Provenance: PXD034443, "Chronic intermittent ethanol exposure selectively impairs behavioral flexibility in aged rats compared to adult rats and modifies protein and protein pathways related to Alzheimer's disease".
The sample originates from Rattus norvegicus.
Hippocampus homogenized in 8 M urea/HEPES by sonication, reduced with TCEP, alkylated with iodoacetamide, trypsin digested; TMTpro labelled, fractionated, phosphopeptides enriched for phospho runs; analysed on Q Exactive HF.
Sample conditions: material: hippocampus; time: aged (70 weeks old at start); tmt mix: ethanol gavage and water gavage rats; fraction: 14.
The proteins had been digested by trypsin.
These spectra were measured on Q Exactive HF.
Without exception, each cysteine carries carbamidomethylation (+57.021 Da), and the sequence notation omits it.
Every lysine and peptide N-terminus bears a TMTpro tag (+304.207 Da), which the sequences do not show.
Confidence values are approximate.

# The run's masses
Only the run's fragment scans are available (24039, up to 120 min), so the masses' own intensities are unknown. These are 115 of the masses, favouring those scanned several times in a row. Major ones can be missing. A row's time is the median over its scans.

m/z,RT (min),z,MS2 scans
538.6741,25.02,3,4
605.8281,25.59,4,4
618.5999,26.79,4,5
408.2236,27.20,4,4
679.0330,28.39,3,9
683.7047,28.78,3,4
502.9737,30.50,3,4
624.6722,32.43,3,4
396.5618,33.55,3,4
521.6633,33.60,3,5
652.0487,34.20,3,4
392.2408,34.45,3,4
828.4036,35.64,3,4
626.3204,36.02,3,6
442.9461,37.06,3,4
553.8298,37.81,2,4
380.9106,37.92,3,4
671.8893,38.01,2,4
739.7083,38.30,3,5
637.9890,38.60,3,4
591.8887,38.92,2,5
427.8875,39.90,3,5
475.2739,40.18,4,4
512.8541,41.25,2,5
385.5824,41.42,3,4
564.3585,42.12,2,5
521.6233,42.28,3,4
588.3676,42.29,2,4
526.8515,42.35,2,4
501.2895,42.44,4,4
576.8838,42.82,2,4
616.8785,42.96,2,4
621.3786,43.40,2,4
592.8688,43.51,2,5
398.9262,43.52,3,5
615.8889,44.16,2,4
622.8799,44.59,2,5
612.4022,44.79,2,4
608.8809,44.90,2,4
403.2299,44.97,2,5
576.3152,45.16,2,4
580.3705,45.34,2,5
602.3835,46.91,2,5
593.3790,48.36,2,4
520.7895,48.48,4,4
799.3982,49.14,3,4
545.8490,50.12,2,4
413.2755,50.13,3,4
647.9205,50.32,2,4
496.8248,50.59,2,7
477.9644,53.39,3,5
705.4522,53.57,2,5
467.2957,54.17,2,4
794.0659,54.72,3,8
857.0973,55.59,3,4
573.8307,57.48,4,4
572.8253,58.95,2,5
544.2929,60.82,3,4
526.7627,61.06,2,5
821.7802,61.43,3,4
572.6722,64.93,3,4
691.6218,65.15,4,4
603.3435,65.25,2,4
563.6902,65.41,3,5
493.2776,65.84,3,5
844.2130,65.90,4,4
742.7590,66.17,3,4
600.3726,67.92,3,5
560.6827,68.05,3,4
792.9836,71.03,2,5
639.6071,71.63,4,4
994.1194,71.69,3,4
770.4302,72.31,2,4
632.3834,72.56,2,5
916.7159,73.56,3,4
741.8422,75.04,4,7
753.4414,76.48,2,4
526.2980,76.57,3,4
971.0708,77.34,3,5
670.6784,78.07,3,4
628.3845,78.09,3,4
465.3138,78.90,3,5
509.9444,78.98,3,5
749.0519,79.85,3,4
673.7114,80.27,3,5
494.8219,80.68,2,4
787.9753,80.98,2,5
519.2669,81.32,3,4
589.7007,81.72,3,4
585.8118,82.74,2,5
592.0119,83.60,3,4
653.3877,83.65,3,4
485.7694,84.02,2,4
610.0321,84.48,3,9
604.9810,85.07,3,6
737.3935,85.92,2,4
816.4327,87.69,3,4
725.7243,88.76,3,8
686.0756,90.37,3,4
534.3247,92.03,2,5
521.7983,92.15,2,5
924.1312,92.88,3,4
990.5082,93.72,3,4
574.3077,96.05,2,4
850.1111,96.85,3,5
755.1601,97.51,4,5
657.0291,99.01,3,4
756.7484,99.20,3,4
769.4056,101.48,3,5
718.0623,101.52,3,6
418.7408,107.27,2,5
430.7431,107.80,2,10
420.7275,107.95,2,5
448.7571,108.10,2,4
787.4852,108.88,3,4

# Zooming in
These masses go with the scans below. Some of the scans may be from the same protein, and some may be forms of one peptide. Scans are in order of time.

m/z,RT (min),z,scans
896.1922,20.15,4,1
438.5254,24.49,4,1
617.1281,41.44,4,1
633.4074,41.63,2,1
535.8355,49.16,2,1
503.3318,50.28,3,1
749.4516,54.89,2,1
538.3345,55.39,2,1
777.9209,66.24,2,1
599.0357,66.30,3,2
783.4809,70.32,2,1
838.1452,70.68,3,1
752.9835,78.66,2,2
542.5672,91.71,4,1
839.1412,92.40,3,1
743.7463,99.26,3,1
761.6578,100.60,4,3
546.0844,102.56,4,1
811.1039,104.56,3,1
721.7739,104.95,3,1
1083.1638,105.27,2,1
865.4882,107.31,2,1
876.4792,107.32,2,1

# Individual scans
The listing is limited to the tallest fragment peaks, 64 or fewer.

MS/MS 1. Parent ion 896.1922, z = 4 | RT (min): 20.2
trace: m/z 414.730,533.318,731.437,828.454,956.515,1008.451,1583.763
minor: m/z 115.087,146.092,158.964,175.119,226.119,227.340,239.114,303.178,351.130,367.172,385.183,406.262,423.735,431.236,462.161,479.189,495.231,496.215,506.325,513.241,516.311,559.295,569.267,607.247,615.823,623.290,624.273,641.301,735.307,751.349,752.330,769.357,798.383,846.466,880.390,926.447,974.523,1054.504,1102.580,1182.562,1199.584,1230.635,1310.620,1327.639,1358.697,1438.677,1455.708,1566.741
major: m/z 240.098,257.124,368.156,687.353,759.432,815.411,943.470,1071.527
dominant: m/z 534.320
Peptide candidates:
#1 TQPQSQQQQQQQQQQQQQQQQQQQQR, 99%
Source protein: Cytoplasmic polyadenylation element binding protein 3 (Cpeb3, D4AD99)
Ion assignments: 534.320: b2; 759.432: b4; 257.124: internal QQ; 1071.527: y8; 687.353: y5; 943.470: y7; 815.411: y6; 385.183: internal QQQ; 1199.584: y9; 431.236: y3; 974.523: b6; 559.295: y4; 1102.580: b7; 846.466: b5; 226.119: internal QP; 1327.639: y10; 1358.697: b9; 513.241: internal QQQQ; 1455.708: y11; 1230.635: b8; 175.119: y1; 303.178: y2; 926.447: y7-17; 1310.620: y10-17; 1054.504: y8-17; 406.262: b1; 506.325: a2; 1182.562: y9-17; 1566.741: y12-17; 569.267: internal PQSQQ; 516.311: b2-18; 798.383: y6-17; 1438.677: y11-17; 731.437: a4; 956.515: b6-18; 1583.763: y12; 828.454: b5-18

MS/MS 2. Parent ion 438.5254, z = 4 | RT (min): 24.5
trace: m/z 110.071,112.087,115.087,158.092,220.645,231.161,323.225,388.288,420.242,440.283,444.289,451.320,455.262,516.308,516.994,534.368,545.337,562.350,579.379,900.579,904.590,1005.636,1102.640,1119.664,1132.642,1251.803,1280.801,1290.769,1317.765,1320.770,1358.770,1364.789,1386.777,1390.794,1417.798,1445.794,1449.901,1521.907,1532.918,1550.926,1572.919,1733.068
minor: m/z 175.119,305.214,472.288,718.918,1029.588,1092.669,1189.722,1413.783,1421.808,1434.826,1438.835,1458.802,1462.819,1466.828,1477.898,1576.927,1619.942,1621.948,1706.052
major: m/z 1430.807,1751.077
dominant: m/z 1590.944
Peptide candidates:
#1 RTPSTKPTVR, 90%
Source protein: MTSS I-BAR domain containing 2 (Mtss2, D4A3S6)
Ion assignments: 1751.077: precursor; 175.119: y1; 1189.722: y8; 472.288: y4; 1092.669: y7; 1477.898: b8; 305.214: intact tag; 231.161: b1^2+; 1290.769: y9; 545.337: b2-17; 534.368: a2; 1449.901: a8; 444.289: y5-17^2+; 1005.636: y6; 158.092: y1-17; 455.262: y4-17; 112.087: R-17 immonium; 904.590: y5

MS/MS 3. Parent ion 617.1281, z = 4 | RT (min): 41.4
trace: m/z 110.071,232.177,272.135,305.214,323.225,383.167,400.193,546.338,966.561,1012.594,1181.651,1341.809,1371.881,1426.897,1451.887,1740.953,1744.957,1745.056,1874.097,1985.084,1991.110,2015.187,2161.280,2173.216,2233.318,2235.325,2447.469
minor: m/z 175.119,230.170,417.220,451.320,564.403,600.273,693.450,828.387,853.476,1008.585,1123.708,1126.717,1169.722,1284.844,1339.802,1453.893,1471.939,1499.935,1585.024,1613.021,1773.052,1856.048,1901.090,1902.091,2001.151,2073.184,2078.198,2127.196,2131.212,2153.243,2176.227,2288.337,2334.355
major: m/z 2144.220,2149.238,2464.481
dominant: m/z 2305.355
Peptide candidates:
#1 KKDSQICELK, 99%
Source protein: Mesencephalic astrocyte-derived neurotrophic factor (Manf, P0C5H9)
Ion assignments: 1499.935: b5; 451.320: y1; 853.476: y4; 1284.844: b3; 564.403: y2; 1902.091: b8; 1471.939: a5; 1773.052: b7; 1585.024: a6; 693.450: y3; 1613.021: b6; 305.214: intact tag; 1181.651: y7; 966.561: y5; 1745.056: a7; 2015.187: b9; 1874.097: a8; 1371.881: b4

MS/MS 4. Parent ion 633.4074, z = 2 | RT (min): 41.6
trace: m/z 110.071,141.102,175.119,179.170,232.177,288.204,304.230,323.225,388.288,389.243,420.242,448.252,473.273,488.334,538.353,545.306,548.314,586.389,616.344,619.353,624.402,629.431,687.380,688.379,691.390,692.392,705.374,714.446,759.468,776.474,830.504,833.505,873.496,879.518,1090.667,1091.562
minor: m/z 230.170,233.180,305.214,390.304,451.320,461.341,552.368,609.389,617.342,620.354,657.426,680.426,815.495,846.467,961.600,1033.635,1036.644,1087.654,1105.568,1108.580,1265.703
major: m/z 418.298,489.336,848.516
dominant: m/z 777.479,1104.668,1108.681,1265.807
Peptide candidates:
#1 LAPAGTK, 99%
Source protein: Voltage-dependent N-type calcium channel subunit alpha-1B (Cacna1b, Q02294)
Ion assignments: 1265.807: precursor; 777.479: y5; 418.298: b1; 489.336: b2; 848.516: y6; 609.389: y3; 390.304: a1; 305.214: intact tag; 451.320: y1; 657.426: b4; 680.426: y4; 552.368: y2; 815.495: b6; 461.341: a2; 759.468: y5-18; 714.446: b5; 830.504: y6-18; 586.389: b3; 624.402: precursor-18^2+; 629.431: a4; 389.243: y5^2+

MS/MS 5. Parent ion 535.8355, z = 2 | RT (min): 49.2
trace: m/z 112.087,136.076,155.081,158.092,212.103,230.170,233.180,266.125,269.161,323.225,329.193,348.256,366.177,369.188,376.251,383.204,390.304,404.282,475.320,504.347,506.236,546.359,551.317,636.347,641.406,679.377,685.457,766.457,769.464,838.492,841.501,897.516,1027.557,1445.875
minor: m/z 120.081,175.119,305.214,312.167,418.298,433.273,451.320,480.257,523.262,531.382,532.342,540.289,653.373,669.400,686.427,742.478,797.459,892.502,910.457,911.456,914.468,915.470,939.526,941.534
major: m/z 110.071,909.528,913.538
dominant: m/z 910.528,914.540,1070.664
Peptide candidates:
#1 LLPGGPGR, 99%
Source protein: Transmembrane protein 178A (Tmem178a, Q68FV0)
Ion assignments: 1070.664: precursor; 531.382: b2; 540.289: y6; 418.298: b1; 175.119: y1; 523.262: y6-17; 742.478: b5; 653.373: y7; 305.214: intact tag; 312.167: y3-17; 390.304: a1; 158.092: y1-17; 685.457: b4; 369.188: y4-17; 112.087: R-17 immonium; 636.347: y7-17; 329.193: y3

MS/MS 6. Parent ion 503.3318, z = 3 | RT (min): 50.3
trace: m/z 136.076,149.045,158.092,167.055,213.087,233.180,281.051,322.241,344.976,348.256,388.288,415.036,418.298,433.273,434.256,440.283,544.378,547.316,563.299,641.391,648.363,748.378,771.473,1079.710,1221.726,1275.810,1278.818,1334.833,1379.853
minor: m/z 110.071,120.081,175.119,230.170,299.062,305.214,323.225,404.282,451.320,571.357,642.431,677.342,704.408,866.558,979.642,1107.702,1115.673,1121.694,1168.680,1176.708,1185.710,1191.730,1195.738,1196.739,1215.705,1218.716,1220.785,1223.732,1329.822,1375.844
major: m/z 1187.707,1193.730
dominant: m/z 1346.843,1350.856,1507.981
Peptide candidates:
#1 KEIQLLR, 90%
Source protein: Serine/threonine-protein kinase STK11 (Stk11, D4AE59)
Ion assignments: 1507.981: precursor; 175.119: y1; 1107.702: b4; 305.214: intact tag; 979.642: b3; 1220.785: b5; 866.558: b2; 642.431: y5; 771.473: y6; 158.092: y1-17; 1079.710: a4

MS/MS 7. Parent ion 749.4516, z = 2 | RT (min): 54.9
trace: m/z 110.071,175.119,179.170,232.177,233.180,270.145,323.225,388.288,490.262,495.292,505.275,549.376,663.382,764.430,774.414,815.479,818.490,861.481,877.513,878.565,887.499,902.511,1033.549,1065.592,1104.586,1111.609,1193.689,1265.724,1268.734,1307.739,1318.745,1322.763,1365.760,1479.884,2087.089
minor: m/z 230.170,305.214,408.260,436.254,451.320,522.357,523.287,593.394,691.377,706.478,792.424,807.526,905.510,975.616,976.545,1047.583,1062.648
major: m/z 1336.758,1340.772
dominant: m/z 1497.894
Peptide candidates:
#1 MSPATIAAK, 99%
Source protein: MTSS I-BAR domain containing 2 (Mtss2, D4A3S6)
Ion assignments: 1497.894: precursor; 523.287: b2; 436.254: b1; 593.394: y3; 975.616: y7; 792.424: b5; 451.320: y1; 905.510: b6; 976.545: b7; 522.357: y2; 1062.648: y8; 1047.583: b8; 305.214: intact tag; 807.526: y5; 706.478: y4; 691.377: b4; 408.260: a1; 887.499: b6-18; 495.292: a2; 774.414: b5-18; 877.513: a6; 663.382: a4; 878.565: y6; 764.430: a5; 505.275: b2-18; 270.145: internal PAT

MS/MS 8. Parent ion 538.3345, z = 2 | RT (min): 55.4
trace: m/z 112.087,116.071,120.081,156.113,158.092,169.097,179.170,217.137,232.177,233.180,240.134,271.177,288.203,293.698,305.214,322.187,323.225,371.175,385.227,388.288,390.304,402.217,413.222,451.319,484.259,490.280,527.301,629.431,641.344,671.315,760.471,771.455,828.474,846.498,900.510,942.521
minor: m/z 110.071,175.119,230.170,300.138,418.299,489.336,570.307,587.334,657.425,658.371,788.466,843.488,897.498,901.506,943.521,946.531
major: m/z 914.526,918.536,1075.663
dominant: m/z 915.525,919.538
Peptide candidates:
#1 LAPAMIR, 90%
#2 IAPAMLR, 10%
These differ only by I and L, which have the same mass.
Source protein: Diacylglycerol kinase iota (Dgki, F1MAB7) (or a close relative)
Ion assignments (best match): 1075.663: precursor; 175.119: y1; 657.425: b4; 788.466: b5; 489.336: b2; 570.307: y5-17; 587.334: y5; 418.299: b1; 658.371: y6; 300.138: internal PAM; 271.177: y2-17; 305.214: intact tag; 413.222: internal PAMI; 760.471: a5; 641.344: y6-17; 390.304: a1; 158.092: y1-17; 402.217: y3-17; 629.431: a4; 112.087: R-17 immonium; 371.175: internal APAM; 240.134: internal APA; 288.203: y2; 490.280: y4

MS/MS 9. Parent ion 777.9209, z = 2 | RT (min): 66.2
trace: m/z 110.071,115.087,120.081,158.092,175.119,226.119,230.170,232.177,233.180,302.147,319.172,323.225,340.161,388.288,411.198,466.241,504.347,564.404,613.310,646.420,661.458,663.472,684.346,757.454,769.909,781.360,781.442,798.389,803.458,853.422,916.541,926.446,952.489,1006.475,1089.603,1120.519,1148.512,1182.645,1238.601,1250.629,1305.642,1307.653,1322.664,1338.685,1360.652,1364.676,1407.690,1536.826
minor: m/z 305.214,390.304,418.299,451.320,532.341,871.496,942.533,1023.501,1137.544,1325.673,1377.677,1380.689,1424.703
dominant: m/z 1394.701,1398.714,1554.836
Peptide candidates:
#1 LNPQNAFFSGR, 99%
Source protein: Peroxisomal multifunctional enzyme type 2 (Hsd17b4, P97852)
Ion assignments: 1554.836: precursor; 1023.501: y9; 1137.544: y10; 532.341: b2; 418.299: b1; 305.214: intact tag; 942.533: b6; 390.304: a1; 871.496: b5; 1120.519: y10-17; 175.119: y1; 120.081: F immonium; 798.389: y7; 1006.475: y9-17; 684.346: y6; 757.454: b4; 613.310: y5; 340.161: internal NPQ; 504.347: a2; 1089.603: b7; 411.198: internal PQNA; 466.241: y4; 781.360: y7-17; 926.446: y8; 158.092: y1-17; 302.147: y3-17; 319.172: y3

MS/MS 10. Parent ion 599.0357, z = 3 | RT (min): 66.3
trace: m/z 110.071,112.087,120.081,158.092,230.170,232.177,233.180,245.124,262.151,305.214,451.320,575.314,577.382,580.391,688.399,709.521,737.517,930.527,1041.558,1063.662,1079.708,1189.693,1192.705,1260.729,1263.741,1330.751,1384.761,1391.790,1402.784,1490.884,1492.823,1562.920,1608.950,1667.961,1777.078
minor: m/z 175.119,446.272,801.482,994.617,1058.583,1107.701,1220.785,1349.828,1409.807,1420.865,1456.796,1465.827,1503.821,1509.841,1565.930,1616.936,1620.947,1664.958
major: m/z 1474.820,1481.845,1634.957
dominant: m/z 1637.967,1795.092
Peptide candidates:
#1 KQELLEALSR, 99%
Source protein: X-ray repair cross-complementing protein 6 (G22p1, Q8VIB1)
Ion assignments: 1795.092: precursor; 1349.828: b6; 1420.865: b7; 446.272: y4; 801.482: y7; 175.119: y1; 1058.583: y9; 1107.701: b4; 994.617: b3; 1220.785: b5; 930.527: y8; 688.399: y6; 575.314: y5; 305.214: intact tag; 737.517: b1; 158.092: y1-17; 245.124: y2-17; 262.151: y2; 709.521: a1; 1041.558: y9-17; 112.087: R-17 immonium; 1079.708: a4

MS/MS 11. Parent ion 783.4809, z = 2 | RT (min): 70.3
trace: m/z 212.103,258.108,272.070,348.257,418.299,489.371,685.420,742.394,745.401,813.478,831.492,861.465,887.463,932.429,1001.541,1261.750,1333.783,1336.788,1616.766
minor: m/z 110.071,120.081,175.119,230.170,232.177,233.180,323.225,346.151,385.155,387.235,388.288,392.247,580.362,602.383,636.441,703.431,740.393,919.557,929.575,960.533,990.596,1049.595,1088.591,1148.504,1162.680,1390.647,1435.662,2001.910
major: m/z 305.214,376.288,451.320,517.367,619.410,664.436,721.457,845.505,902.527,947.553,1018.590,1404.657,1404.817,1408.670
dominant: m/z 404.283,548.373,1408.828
Peptide candidates:
#1 VLFGPEAPK, 99%
Source protein: SWI/SNF-related matrix-associated actin-dependent regulator of chromatin a2 (Smarca2, Q6DUH4)
Ion assignments: 548.373: y2; 404.283: b1; 517.367: b2; 902.527: y6; 1018.590: b7; 664.436: b3; 721.457: b4; 845.505: y5; 947.553: b6; 305.214: intact tag; 451.320: y1; 376.288: a1; 619.410: y3; 1049.595: y7; 1162.680: y8; 120.081: F immonium; 602.383: y3-17; 636.441: a3; 990.596: a7; 919.557: a6; 489.371: a2

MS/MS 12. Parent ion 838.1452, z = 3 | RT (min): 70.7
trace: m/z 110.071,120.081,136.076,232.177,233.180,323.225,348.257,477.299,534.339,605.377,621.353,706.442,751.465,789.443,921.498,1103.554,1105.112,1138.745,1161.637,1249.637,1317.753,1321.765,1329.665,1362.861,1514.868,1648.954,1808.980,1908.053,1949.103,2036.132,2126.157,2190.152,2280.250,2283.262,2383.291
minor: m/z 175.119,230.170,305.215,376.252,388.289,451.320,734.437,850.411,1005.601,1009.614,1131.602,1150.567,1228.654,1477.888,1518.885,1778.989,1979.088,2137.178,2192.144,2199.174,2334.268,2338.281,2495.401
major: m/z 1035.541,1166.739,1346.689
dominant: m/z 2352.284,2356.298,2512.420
Peptide candidates:
#1 ATSGLKPVDNGCVAFVLR, 99%
Source protein: Endoplasmic reticulum transmembrane helix translocase (Atp13a1, A6KAB6)
Ion assignments: 2512.420: precursor; 1346.689: y12; 1035.541: y9; 1166.739: b6; 1150.567: y10; 1778.989: y13; 1477.888: b9; 175.119: y1; 305.215: intact tag; 376.252: b1; 734.437: b5; 2137.178: y17; 1979.088: b14; 1808.980: b12; 621.353: b4; 1362.861: b8; 921.498: y8; 1138.745: a6; 2036.132: y16; 1949.103: y15; 348.257: a1; 2126.157: b15; 706.442: a5; 605.377: y5; 477.299: b2; 1908.053: b13; 120.081: F immonium; 1648.954: b11; 1329.665: y12-17; 1249.637: y11; 534.339: y4

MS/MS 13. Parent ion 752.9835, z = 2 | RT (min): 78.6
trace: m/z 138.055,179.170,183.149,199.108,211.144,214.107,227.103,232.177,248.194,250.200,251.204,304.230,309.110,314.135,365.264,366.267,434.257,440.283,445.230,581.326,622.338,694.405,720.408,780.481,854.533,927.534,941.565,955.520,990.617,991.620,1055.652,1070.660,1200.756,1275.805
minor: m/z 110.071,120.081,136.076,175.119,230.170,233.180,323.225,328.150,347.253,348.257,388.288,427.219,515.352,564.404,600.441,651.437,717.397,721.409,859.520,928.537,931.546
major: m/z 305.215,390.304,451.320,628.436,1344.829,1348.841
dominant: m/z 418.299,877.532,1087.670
Peptide candidates:
#1 LPLPESLK, 99%
Source protein: Protein-L-isoaspartate O-methyltransferase domain-containing protein 1 (Pcmtd1, A0A8I5YBY9)
Ion assignments: 877.532: y5; 418.299: b1; 1087.670: y7; 451.320: y1; 390.304: a1; 305.215: intact tag; 628.436: b3; 651.437: y3; 564.404: y2; 600.441: a3; 515.352: b2; 427.219: internal LPES; 859.520: y5-18; 183.149: internal PL-28; 780.481: y4; 227.103: internal PE; 854.533: b5; 991.620: y6 13C; 211.144: internal PL; 314.135: internal PES; 941.565: b6; 990.617: y6; 199.108: internal PE-28

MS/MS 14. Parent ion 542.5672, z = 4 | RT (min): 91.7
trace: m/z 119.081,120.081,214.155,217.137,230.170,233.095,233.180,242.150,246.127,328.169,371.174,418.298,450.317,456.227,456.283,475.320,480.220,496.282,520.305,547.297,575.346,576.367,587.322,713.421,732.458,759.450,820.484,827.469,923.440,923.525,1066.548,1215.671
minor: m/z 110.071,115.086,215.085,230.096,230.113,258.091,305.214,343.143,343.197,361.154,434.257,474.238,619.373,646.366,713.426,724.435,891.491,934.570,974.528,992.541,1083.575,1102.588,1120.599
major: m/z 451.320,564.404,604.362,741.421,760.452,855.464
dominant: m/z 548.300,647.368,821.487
Peptide candidates:
#1 ENVIMTQILPCIK, 99%
Source protein: Protein phosphatase 2 scaffold subunit A alpha (Ppp2r1a, A0ABK0M661)
Ion assignments: 647.368: b3; 821.487: y4; 548.300: b2; 451.320: y1; 760.452: b4; 564.404: y2; 619.373: a3; 724.435: y3; 891.491: b5; 230.113: internal TQ; 361.154: internal MTQ; 258.091: internal PC; 343.197: internal TQI; 434.257: b1; 1102.588: b7-18; 230.096: internal PC-28; 343.143: internal MTQ-18; 474.238: internal IMTQ; 934.570: y5; 992.541: b6; 974.528: b6-18; 1120.599: b7; 215.085: internal MT-18; 305.214: intact tag; 520.305: a2; 371.174: internal LPC; 214.155: internal QI-28; 242.150: internal QI; 233.095: internal MT; 1215.671: b8-18; 456.283: internal TQIL; 732.458: a4

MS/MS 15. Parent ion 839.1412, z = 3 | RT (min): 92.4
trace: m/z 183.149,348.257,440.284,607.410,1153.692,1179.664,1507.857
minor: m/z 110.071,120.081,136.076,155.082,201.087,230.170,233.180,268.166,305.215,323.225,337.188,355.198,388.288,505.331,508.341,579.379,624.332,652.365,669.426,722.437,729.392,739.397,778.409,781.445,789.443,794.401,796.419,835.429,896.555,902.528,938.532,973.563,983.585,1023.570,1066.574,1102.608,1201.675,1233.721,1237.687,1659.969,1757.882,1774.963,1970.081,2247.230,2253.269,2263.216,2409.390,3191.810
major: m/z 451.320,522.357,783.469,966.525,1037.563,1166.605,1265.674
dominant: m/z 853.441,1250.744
Peptide candidates:
#1 SLM[Oxidation]SGGLAEVPGLSINFAK, 99%
Source protein: Peroxisomal multifunctional enzyme type 2 (Hsd17b4, P97852)
Ion assignments: 853.441: b6; 1250.744: y9; 1166.605: b9; 966.525: b7; 451.320: y1; 783.469: y4; 522.357: y2; 1265.674: b10; 1037.563: b8; 669.426: y3; 1102.608: b9-64; 983.585: y6; 1201.675: b10-64; 155.082: internal PG; 652.365: b3; 201.087: internal AE; 938.532: a7; 896.555: y5; 305.215: intact tag; 796.419: b5; 120.081: F immonium; 835.429: b6-18; 778.409: b5-18; 355.198: internal PGLS; 505.331: b2; 973.563: b8-64; 1233.721: y9-17; 268.166: internal PGL; 739.397: b4; 1237.687: a10; 902.528: b7-64; 789.443: b6-64; 1153.692: y8

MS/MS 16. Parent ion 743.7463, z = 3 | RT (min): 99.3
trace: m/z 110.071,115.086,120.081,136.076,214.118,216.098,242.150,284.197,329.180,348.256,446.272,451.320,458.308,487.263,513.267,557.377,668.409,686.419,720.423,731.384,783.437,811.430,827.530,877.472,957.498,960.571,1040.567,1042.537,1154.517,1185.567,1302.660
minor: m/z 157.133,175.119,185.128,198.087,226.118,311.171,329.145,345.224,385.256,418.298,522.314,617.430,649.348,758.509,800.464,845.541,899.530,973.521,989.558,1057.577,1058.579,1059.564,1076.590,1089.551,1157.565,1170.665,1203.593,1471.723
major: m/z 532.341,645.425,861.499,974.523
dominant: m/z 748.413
Peptide candidates: no peptide assigned

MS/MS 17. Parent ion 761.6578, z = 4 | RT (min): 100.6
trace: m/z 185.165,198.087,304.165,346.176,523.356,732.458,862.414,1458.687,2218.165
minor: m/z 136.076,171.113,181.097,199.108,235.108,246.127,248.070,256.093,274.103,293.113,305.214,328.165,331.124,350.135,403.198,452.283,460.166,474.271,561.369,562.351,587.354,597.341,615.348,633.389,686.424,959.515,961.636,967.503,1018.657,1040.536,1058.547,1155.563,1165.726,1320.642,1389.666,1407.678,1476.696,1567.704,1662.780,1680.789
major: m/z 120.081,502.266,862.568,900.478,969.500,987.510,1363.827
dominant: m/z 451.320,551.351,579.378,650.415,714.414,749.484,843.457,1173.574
Peptide candidates:
#1 FVYEGSADFSCLPTFGVIVAQK, 99%
Source protein: Peroxisomal multifunctional enzyme type 2 (Hsd17b4, P97852)
Ion assignments: 650.415: y3; 714.414: b3; 1173.574: b8; 843.457: b4; 551.351: b2; 749.484: y4; 451.320: y1; 579.378: y2; 120.081: F immonium; 900.478: b5; 862.568: y5; 969.500: b6-18; 987.510: b6; 1363.827: y10; 502.266: internal PTFGV; 562.351: y2-17; 136.076: Y immonium; 452.283: b1; 615.348: internal PTFGVI; 403.198: internal PTFG; 1018.657: y7; 1040.536: b7-18; 1058.547: b7; 331.124: internal GSAD; 1320.642: b9; 1155.563: b8-18; 561.369: y2-18; 1407.678: b10; 1680.789: b12; 293.113: internal YE; 274.103: internal EGS; 235.108: internal FS; 1389.666: b10-18; 959.515: a6; 171.113: internal VA; 181.097: internal PT-18; 1662.780: b12-18; 305.214: intact tag; 199.108: internal PT; 686.424: a3; 248.070: internal SC; 328.165: internal PTF-18; 1165.726: y8; 350.135: internal YEG; 961.636: y6; 633.389: y3-17; 1567.704: b11; 256.093: internal EGS-18; 346.176: internal PTF; 523.356: a2; 732.458: y4-17; 304.165: internal FGV

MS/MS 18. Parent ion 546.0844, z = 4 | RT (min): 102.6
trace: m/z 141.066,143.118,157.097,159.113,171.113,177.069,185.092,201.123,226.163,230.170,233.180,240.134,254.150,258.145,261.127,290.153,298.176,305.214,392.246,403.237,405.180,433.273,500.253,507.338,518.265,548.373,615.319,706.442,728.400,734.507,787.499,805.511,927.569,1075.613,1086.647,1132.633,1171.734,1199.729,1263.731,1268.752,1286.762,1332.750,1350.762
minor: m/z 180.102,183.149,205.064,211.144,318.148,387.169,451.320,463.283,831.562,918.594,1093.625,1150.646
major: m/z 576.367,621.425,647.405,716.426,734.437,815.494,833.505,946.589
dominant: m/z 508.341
Peptide candidates:
#1 SALASVIM[Oxidation]GLSPILGK, 99%
Source protein: Protein phosphatase 2 scaffold subunit A alpha (Ppp2r1a, A0ABK0M661)
Ion assignments: 508.341: y2; 621.425: y3; 716.426: b5-18; 833.505: b6; 734.437: b5; 815.494: b6-18; 946.589: b7; 576.367: b3; 647.405: b4; 463.283: b2; 451.320: y1; 831.562: y5; 183.149: internal PI-28; 318.148: internal IM[Oxidation]G; 1093.625: b8; 1150.646: b9; 205.064: internal M[Oxidation]G; 918.594: y6; 211.144: internal PI; 405.180: internal M[Oxidation]GLS; 1286.762: b11-64; 261.127: internal IM[Oxidation]; 1350.762: b11; 734.507: y4; 305.214: intact tag; 392.246: b1; 258.145: internal ASV; 1086.647: b9-64; 805.511: a6; 706.442: a5; 185.092: internal SP; 298.176: internal LSP; 1075.613: b8-18; 507.338: y7-18^2+; 548.373: a3; 1171.734: y9-64; 226.163: y1^2+; 171.113: internal GL; 1132.633: b9-18; 143.118: internal GL-28; 1263.731: b10; 177.069: internal M[Oxidation]G-28; 1332.750: b11-18; 157.097: internal SP-28; 240.134: internal ASV-18; 1199.729: b10-64; 201.123: internal LS

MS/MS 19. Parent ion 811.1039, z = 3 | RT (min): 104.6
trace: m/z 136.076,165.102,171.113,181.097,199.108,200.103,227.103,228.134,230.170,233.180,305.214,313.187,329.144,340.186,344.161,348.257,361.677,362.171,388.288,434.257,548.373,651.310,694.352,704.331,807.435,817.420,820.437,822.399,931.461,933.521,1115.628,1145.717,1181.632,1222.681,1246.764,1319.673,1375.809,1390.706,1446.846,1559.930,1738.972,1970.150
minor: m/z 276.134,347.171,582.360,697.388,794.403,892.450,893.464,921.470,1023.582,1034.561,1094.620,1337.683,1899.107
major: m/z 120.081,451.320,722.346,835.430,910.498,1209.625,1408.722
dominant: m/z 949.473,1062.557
Peptide candidates:
#1 ECGALGGLFQAIVNDMK, 99%
Source protein: MTSS I-BAR domain containing 2 (Mtss2, D4A3S6)
Ion assignments: 949.473: b7; 1062.557: b8; 1408.722: b11; 910.498: y5; 835.430: b5; 722.346: b4; 120.081: F immonium; 1209.625: b9; 451.320: y1; 582.360: y2; 892.450: b6; 697.388: y3; 276.134: internal FQ; 1023.582: y6; 1034.561: a8; 1094.620: y7; 1337.683: b10; 893.464: y5-17; 347.171: internal FQA; 794.403: y4-17; 651.310: b3; 228.134: internal LGG; 1390.706: b11-18; 329.144: internal VND; 434.257: b1; 305.214: intact tag; 200.103: internal QA; 694.352: a4; 817.420: b5-18; 1181.632: a9; 807.435: a5; 1319.673: b10-18; 1222.681: y8; 313.187: internal QAI; 171.113: internal LG; 931.461: b7-18; 704.331: b4-18

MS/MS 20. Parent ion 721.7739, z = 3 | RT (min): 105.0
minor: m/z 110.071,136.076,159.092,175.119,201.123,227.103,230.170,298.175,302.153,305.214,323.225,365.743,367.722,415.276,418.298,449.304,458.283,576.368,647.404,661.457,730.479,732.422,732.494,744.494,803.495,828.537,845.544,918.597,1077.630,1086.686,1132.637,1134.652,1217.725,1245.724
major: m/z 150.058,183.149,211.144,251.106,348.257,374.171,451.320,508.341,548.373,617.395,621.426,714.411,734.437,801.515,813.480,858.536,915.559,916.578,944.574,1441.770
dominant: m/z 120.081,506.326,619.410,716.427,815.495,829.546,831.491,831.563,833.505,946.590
Peptide candidates: no peptide assigned

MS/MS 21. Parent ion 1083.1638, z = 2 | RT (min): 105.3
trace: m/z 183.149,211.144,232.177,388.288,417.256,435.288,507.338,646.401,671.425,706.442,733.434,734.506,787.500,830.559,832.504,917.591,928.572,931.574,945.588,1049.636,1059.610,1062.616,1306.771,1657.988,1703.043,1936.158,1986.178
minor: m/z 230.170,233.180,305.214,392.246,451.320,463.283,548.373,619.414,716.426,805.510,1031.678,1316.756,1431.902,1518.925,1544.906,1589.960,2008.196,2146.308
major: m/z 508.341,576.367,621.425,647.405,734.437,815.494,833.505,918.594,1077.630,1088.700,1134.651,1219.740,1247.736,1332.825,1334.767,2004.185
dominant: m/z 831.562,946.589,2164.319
Against scan 18, this peptide measures about 16.00 Da lighter. Shared peaks include scan 18's b6, b7, y1, y2, y3, y4, y5 and y6. Shifted by that mass: scan 18's b8 to 1077.630, b9 to 1134.651, b10 to 1247.736, b11 to 1334.767.
Peptide candidates:
#1 SALASVIMGLSPILGK, 99%
Source protein: Protein phosphatase 2 scaffold subunit A alpha (Ppp2r1a, A0ABK0M661)
Ion assignments: 831.562: y5; 946.589: b7; 833.505: b6; 918.594: y6; 508.341: y2; 734.437: b5; 647.405: b4; 1219.740: y9; 1088.700: y8; 1134.651: b9; 621.425: y3; 815.494: b6-18; 576.367: b3; 1334.767: b11; 1077.630: b8; 1247.736: b10; 1332.825: y10; 463.283: b2; 451.320: y1; 392.246: b1; 1518.925: y12; 716.426: b5-18; 805.510: a6; 1031.678: y7; 1316.756: b11-18; 305.214: intact tag; 1589.960: y13; 1544.906: b13; 548.373: a3; 1431.902: y11; 1657.988: b14; 1059.610: b8-18; 1306.771: a11; 928.572: b7-18; 435.288: a2; 1703.043: y14; 706.442: a5; 734.506: y4; 183.149: internal PI-28; 211.144: internal PI; 1049.636: a8

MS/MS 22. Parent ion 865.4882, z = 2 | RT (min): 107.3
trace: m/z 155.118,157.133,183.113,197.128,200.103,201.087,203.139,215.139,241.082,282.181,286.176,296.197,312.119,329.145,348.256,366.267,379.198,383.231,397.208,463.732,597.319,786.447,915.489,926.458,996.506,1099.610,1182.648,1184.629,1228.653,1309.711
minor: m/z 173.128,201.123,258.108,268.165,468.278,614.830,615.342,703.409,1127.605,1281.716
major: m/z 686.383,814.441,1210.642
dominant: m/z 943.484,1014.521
Peptide candidates:
#1 YFAQEALTVLSLA, 99%
Source protein: a variant or close relative of Protein phosphatase 2 scaffold subunit A alpha (Ppp2r1a, A0ABK0M661)
Ion assignments: 943.484: b5; 1014.521: b6; 814.441: b4; 686.383: b3; 1210.642: b8-18; 615.342: b2; 1127.605: b7; 268.165: internal ALT-18; 468.278: b1; 258.108: internal QE; 173.128: internal TV-28; 201.123: internal TV; 197.128: internal LT-18; 1228.653: b8; 1309.711: b9-18; 329.145: internal AQE; 915.489: a5; 996.506: b6-18; 786.447: a4; 200.103: internal AQ; 203.139: y2; 215.139: internal LT; 926.458: b5-17; 286.176: internal ALT; 1099.610: a7; 201.087: internal EA; 183.113: internal TV-18

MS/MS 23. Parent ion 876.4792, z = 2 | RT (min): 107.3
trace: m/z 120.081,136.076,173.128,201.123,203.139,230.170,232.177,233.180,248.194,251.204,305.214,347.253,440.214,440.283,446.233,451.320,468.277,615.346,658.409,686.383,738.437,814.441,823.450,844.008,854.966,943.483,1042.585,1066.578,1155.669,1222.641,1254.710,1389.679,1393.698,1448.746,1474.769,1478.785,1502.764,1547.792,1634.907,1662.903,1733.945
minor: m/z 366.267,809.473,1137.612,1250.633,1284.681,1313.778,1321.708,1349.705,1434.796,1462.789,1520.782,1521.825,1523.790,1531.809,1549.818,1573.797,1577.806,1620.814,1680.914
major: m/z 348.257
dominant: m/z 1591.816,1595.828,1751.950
Peptide candidates: no peptide assigned

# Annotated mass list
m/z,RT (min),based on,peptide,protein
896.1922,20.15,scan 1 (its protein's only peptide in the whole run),TQPQSQQQQQQQQQQQQQQQQQQQQR,Cpeb3 (rests on one peptide)
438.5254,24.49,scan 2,RTPSTKPTVR,Mtss2
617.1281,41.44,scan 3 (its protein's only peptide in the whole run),KKDSQICELK,Manf (rests on one peptide)
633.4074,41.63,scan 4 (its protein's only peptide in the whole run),LAPAGTK,Cacna1b (rests on one peptide)
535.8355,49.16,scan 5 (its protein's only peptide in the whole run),LLPGGPGR,Tmem178a (rests on one peptide)
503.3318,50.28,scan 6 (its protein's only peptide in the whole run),KEIQLLR,Stk11 (rests on one peptide)
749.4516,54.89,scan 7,MSPATIAAK,Mtss2
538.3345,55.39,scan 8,LAPAMIR,Dgki (or a close relative)
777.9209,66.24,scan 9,LNPQNAFFSGR,Hsd17b4
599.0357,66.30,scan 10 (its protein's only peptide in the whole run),KQELLEALSR,G22p1 (rests on one peptide)
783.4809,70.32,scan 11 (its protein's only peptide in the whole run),VLFGPEAPK,Smarca2 (rests on one peptide)
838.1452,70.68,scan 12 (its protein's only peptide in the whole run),ATSGLKPVDNGCVAFVLR,Atp13a1 (rests on one peptide)
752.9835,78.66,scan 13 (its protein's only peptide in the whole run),LPLPESLK,Pcmtd1 (rests on one peptide)
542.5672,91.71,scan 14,ENVIMTQILPCIK,Ppp2r1a
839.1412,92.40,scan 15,SLM[Oxidation]SGGLAEVPGLSINFAK,Hsd17b4
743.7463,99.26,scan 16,unknown,-
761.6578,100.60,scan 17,FVYEGSADFSCLPTFGVIVAQK,Hsd17b4
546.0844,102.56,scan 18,SALASVIM[Oxidation]GLSPILGK,Ppp2r1a
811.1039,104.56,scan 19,ECGALGGLFQAIVNDMK,Mtss2
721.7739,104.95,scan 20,unknown,-
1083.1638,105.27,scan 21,SALASVIMGLSPILGK,Ppp2r1a
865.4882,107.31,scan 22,YFAQEALTVLSLA,a variant or close relative of Ppp2r1a
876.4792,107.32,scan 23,unknown,-

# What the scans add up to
- Scans 2, 7 and 19: 3 peptides of MTSS I-BAR domain containing 2 (Mtss2, D4A3S6). These scans cover residues 7-23, 425-433 and 564-573 of its 750 residues.
- Scans 9, 15 and 17: 3 peptides of Peroxisomal multifunctional enzyme type 2 (Hsd17b4, P97852). These scans cover residues 362-402 and 702-712 of its 735 residues.
- Scans 14, 18, 21 and 22: 3 peptides of Protein phosphatase 2 scaffold subunit A alpha (Ppp2r1a, A0ABK0M661) or of its close relatives.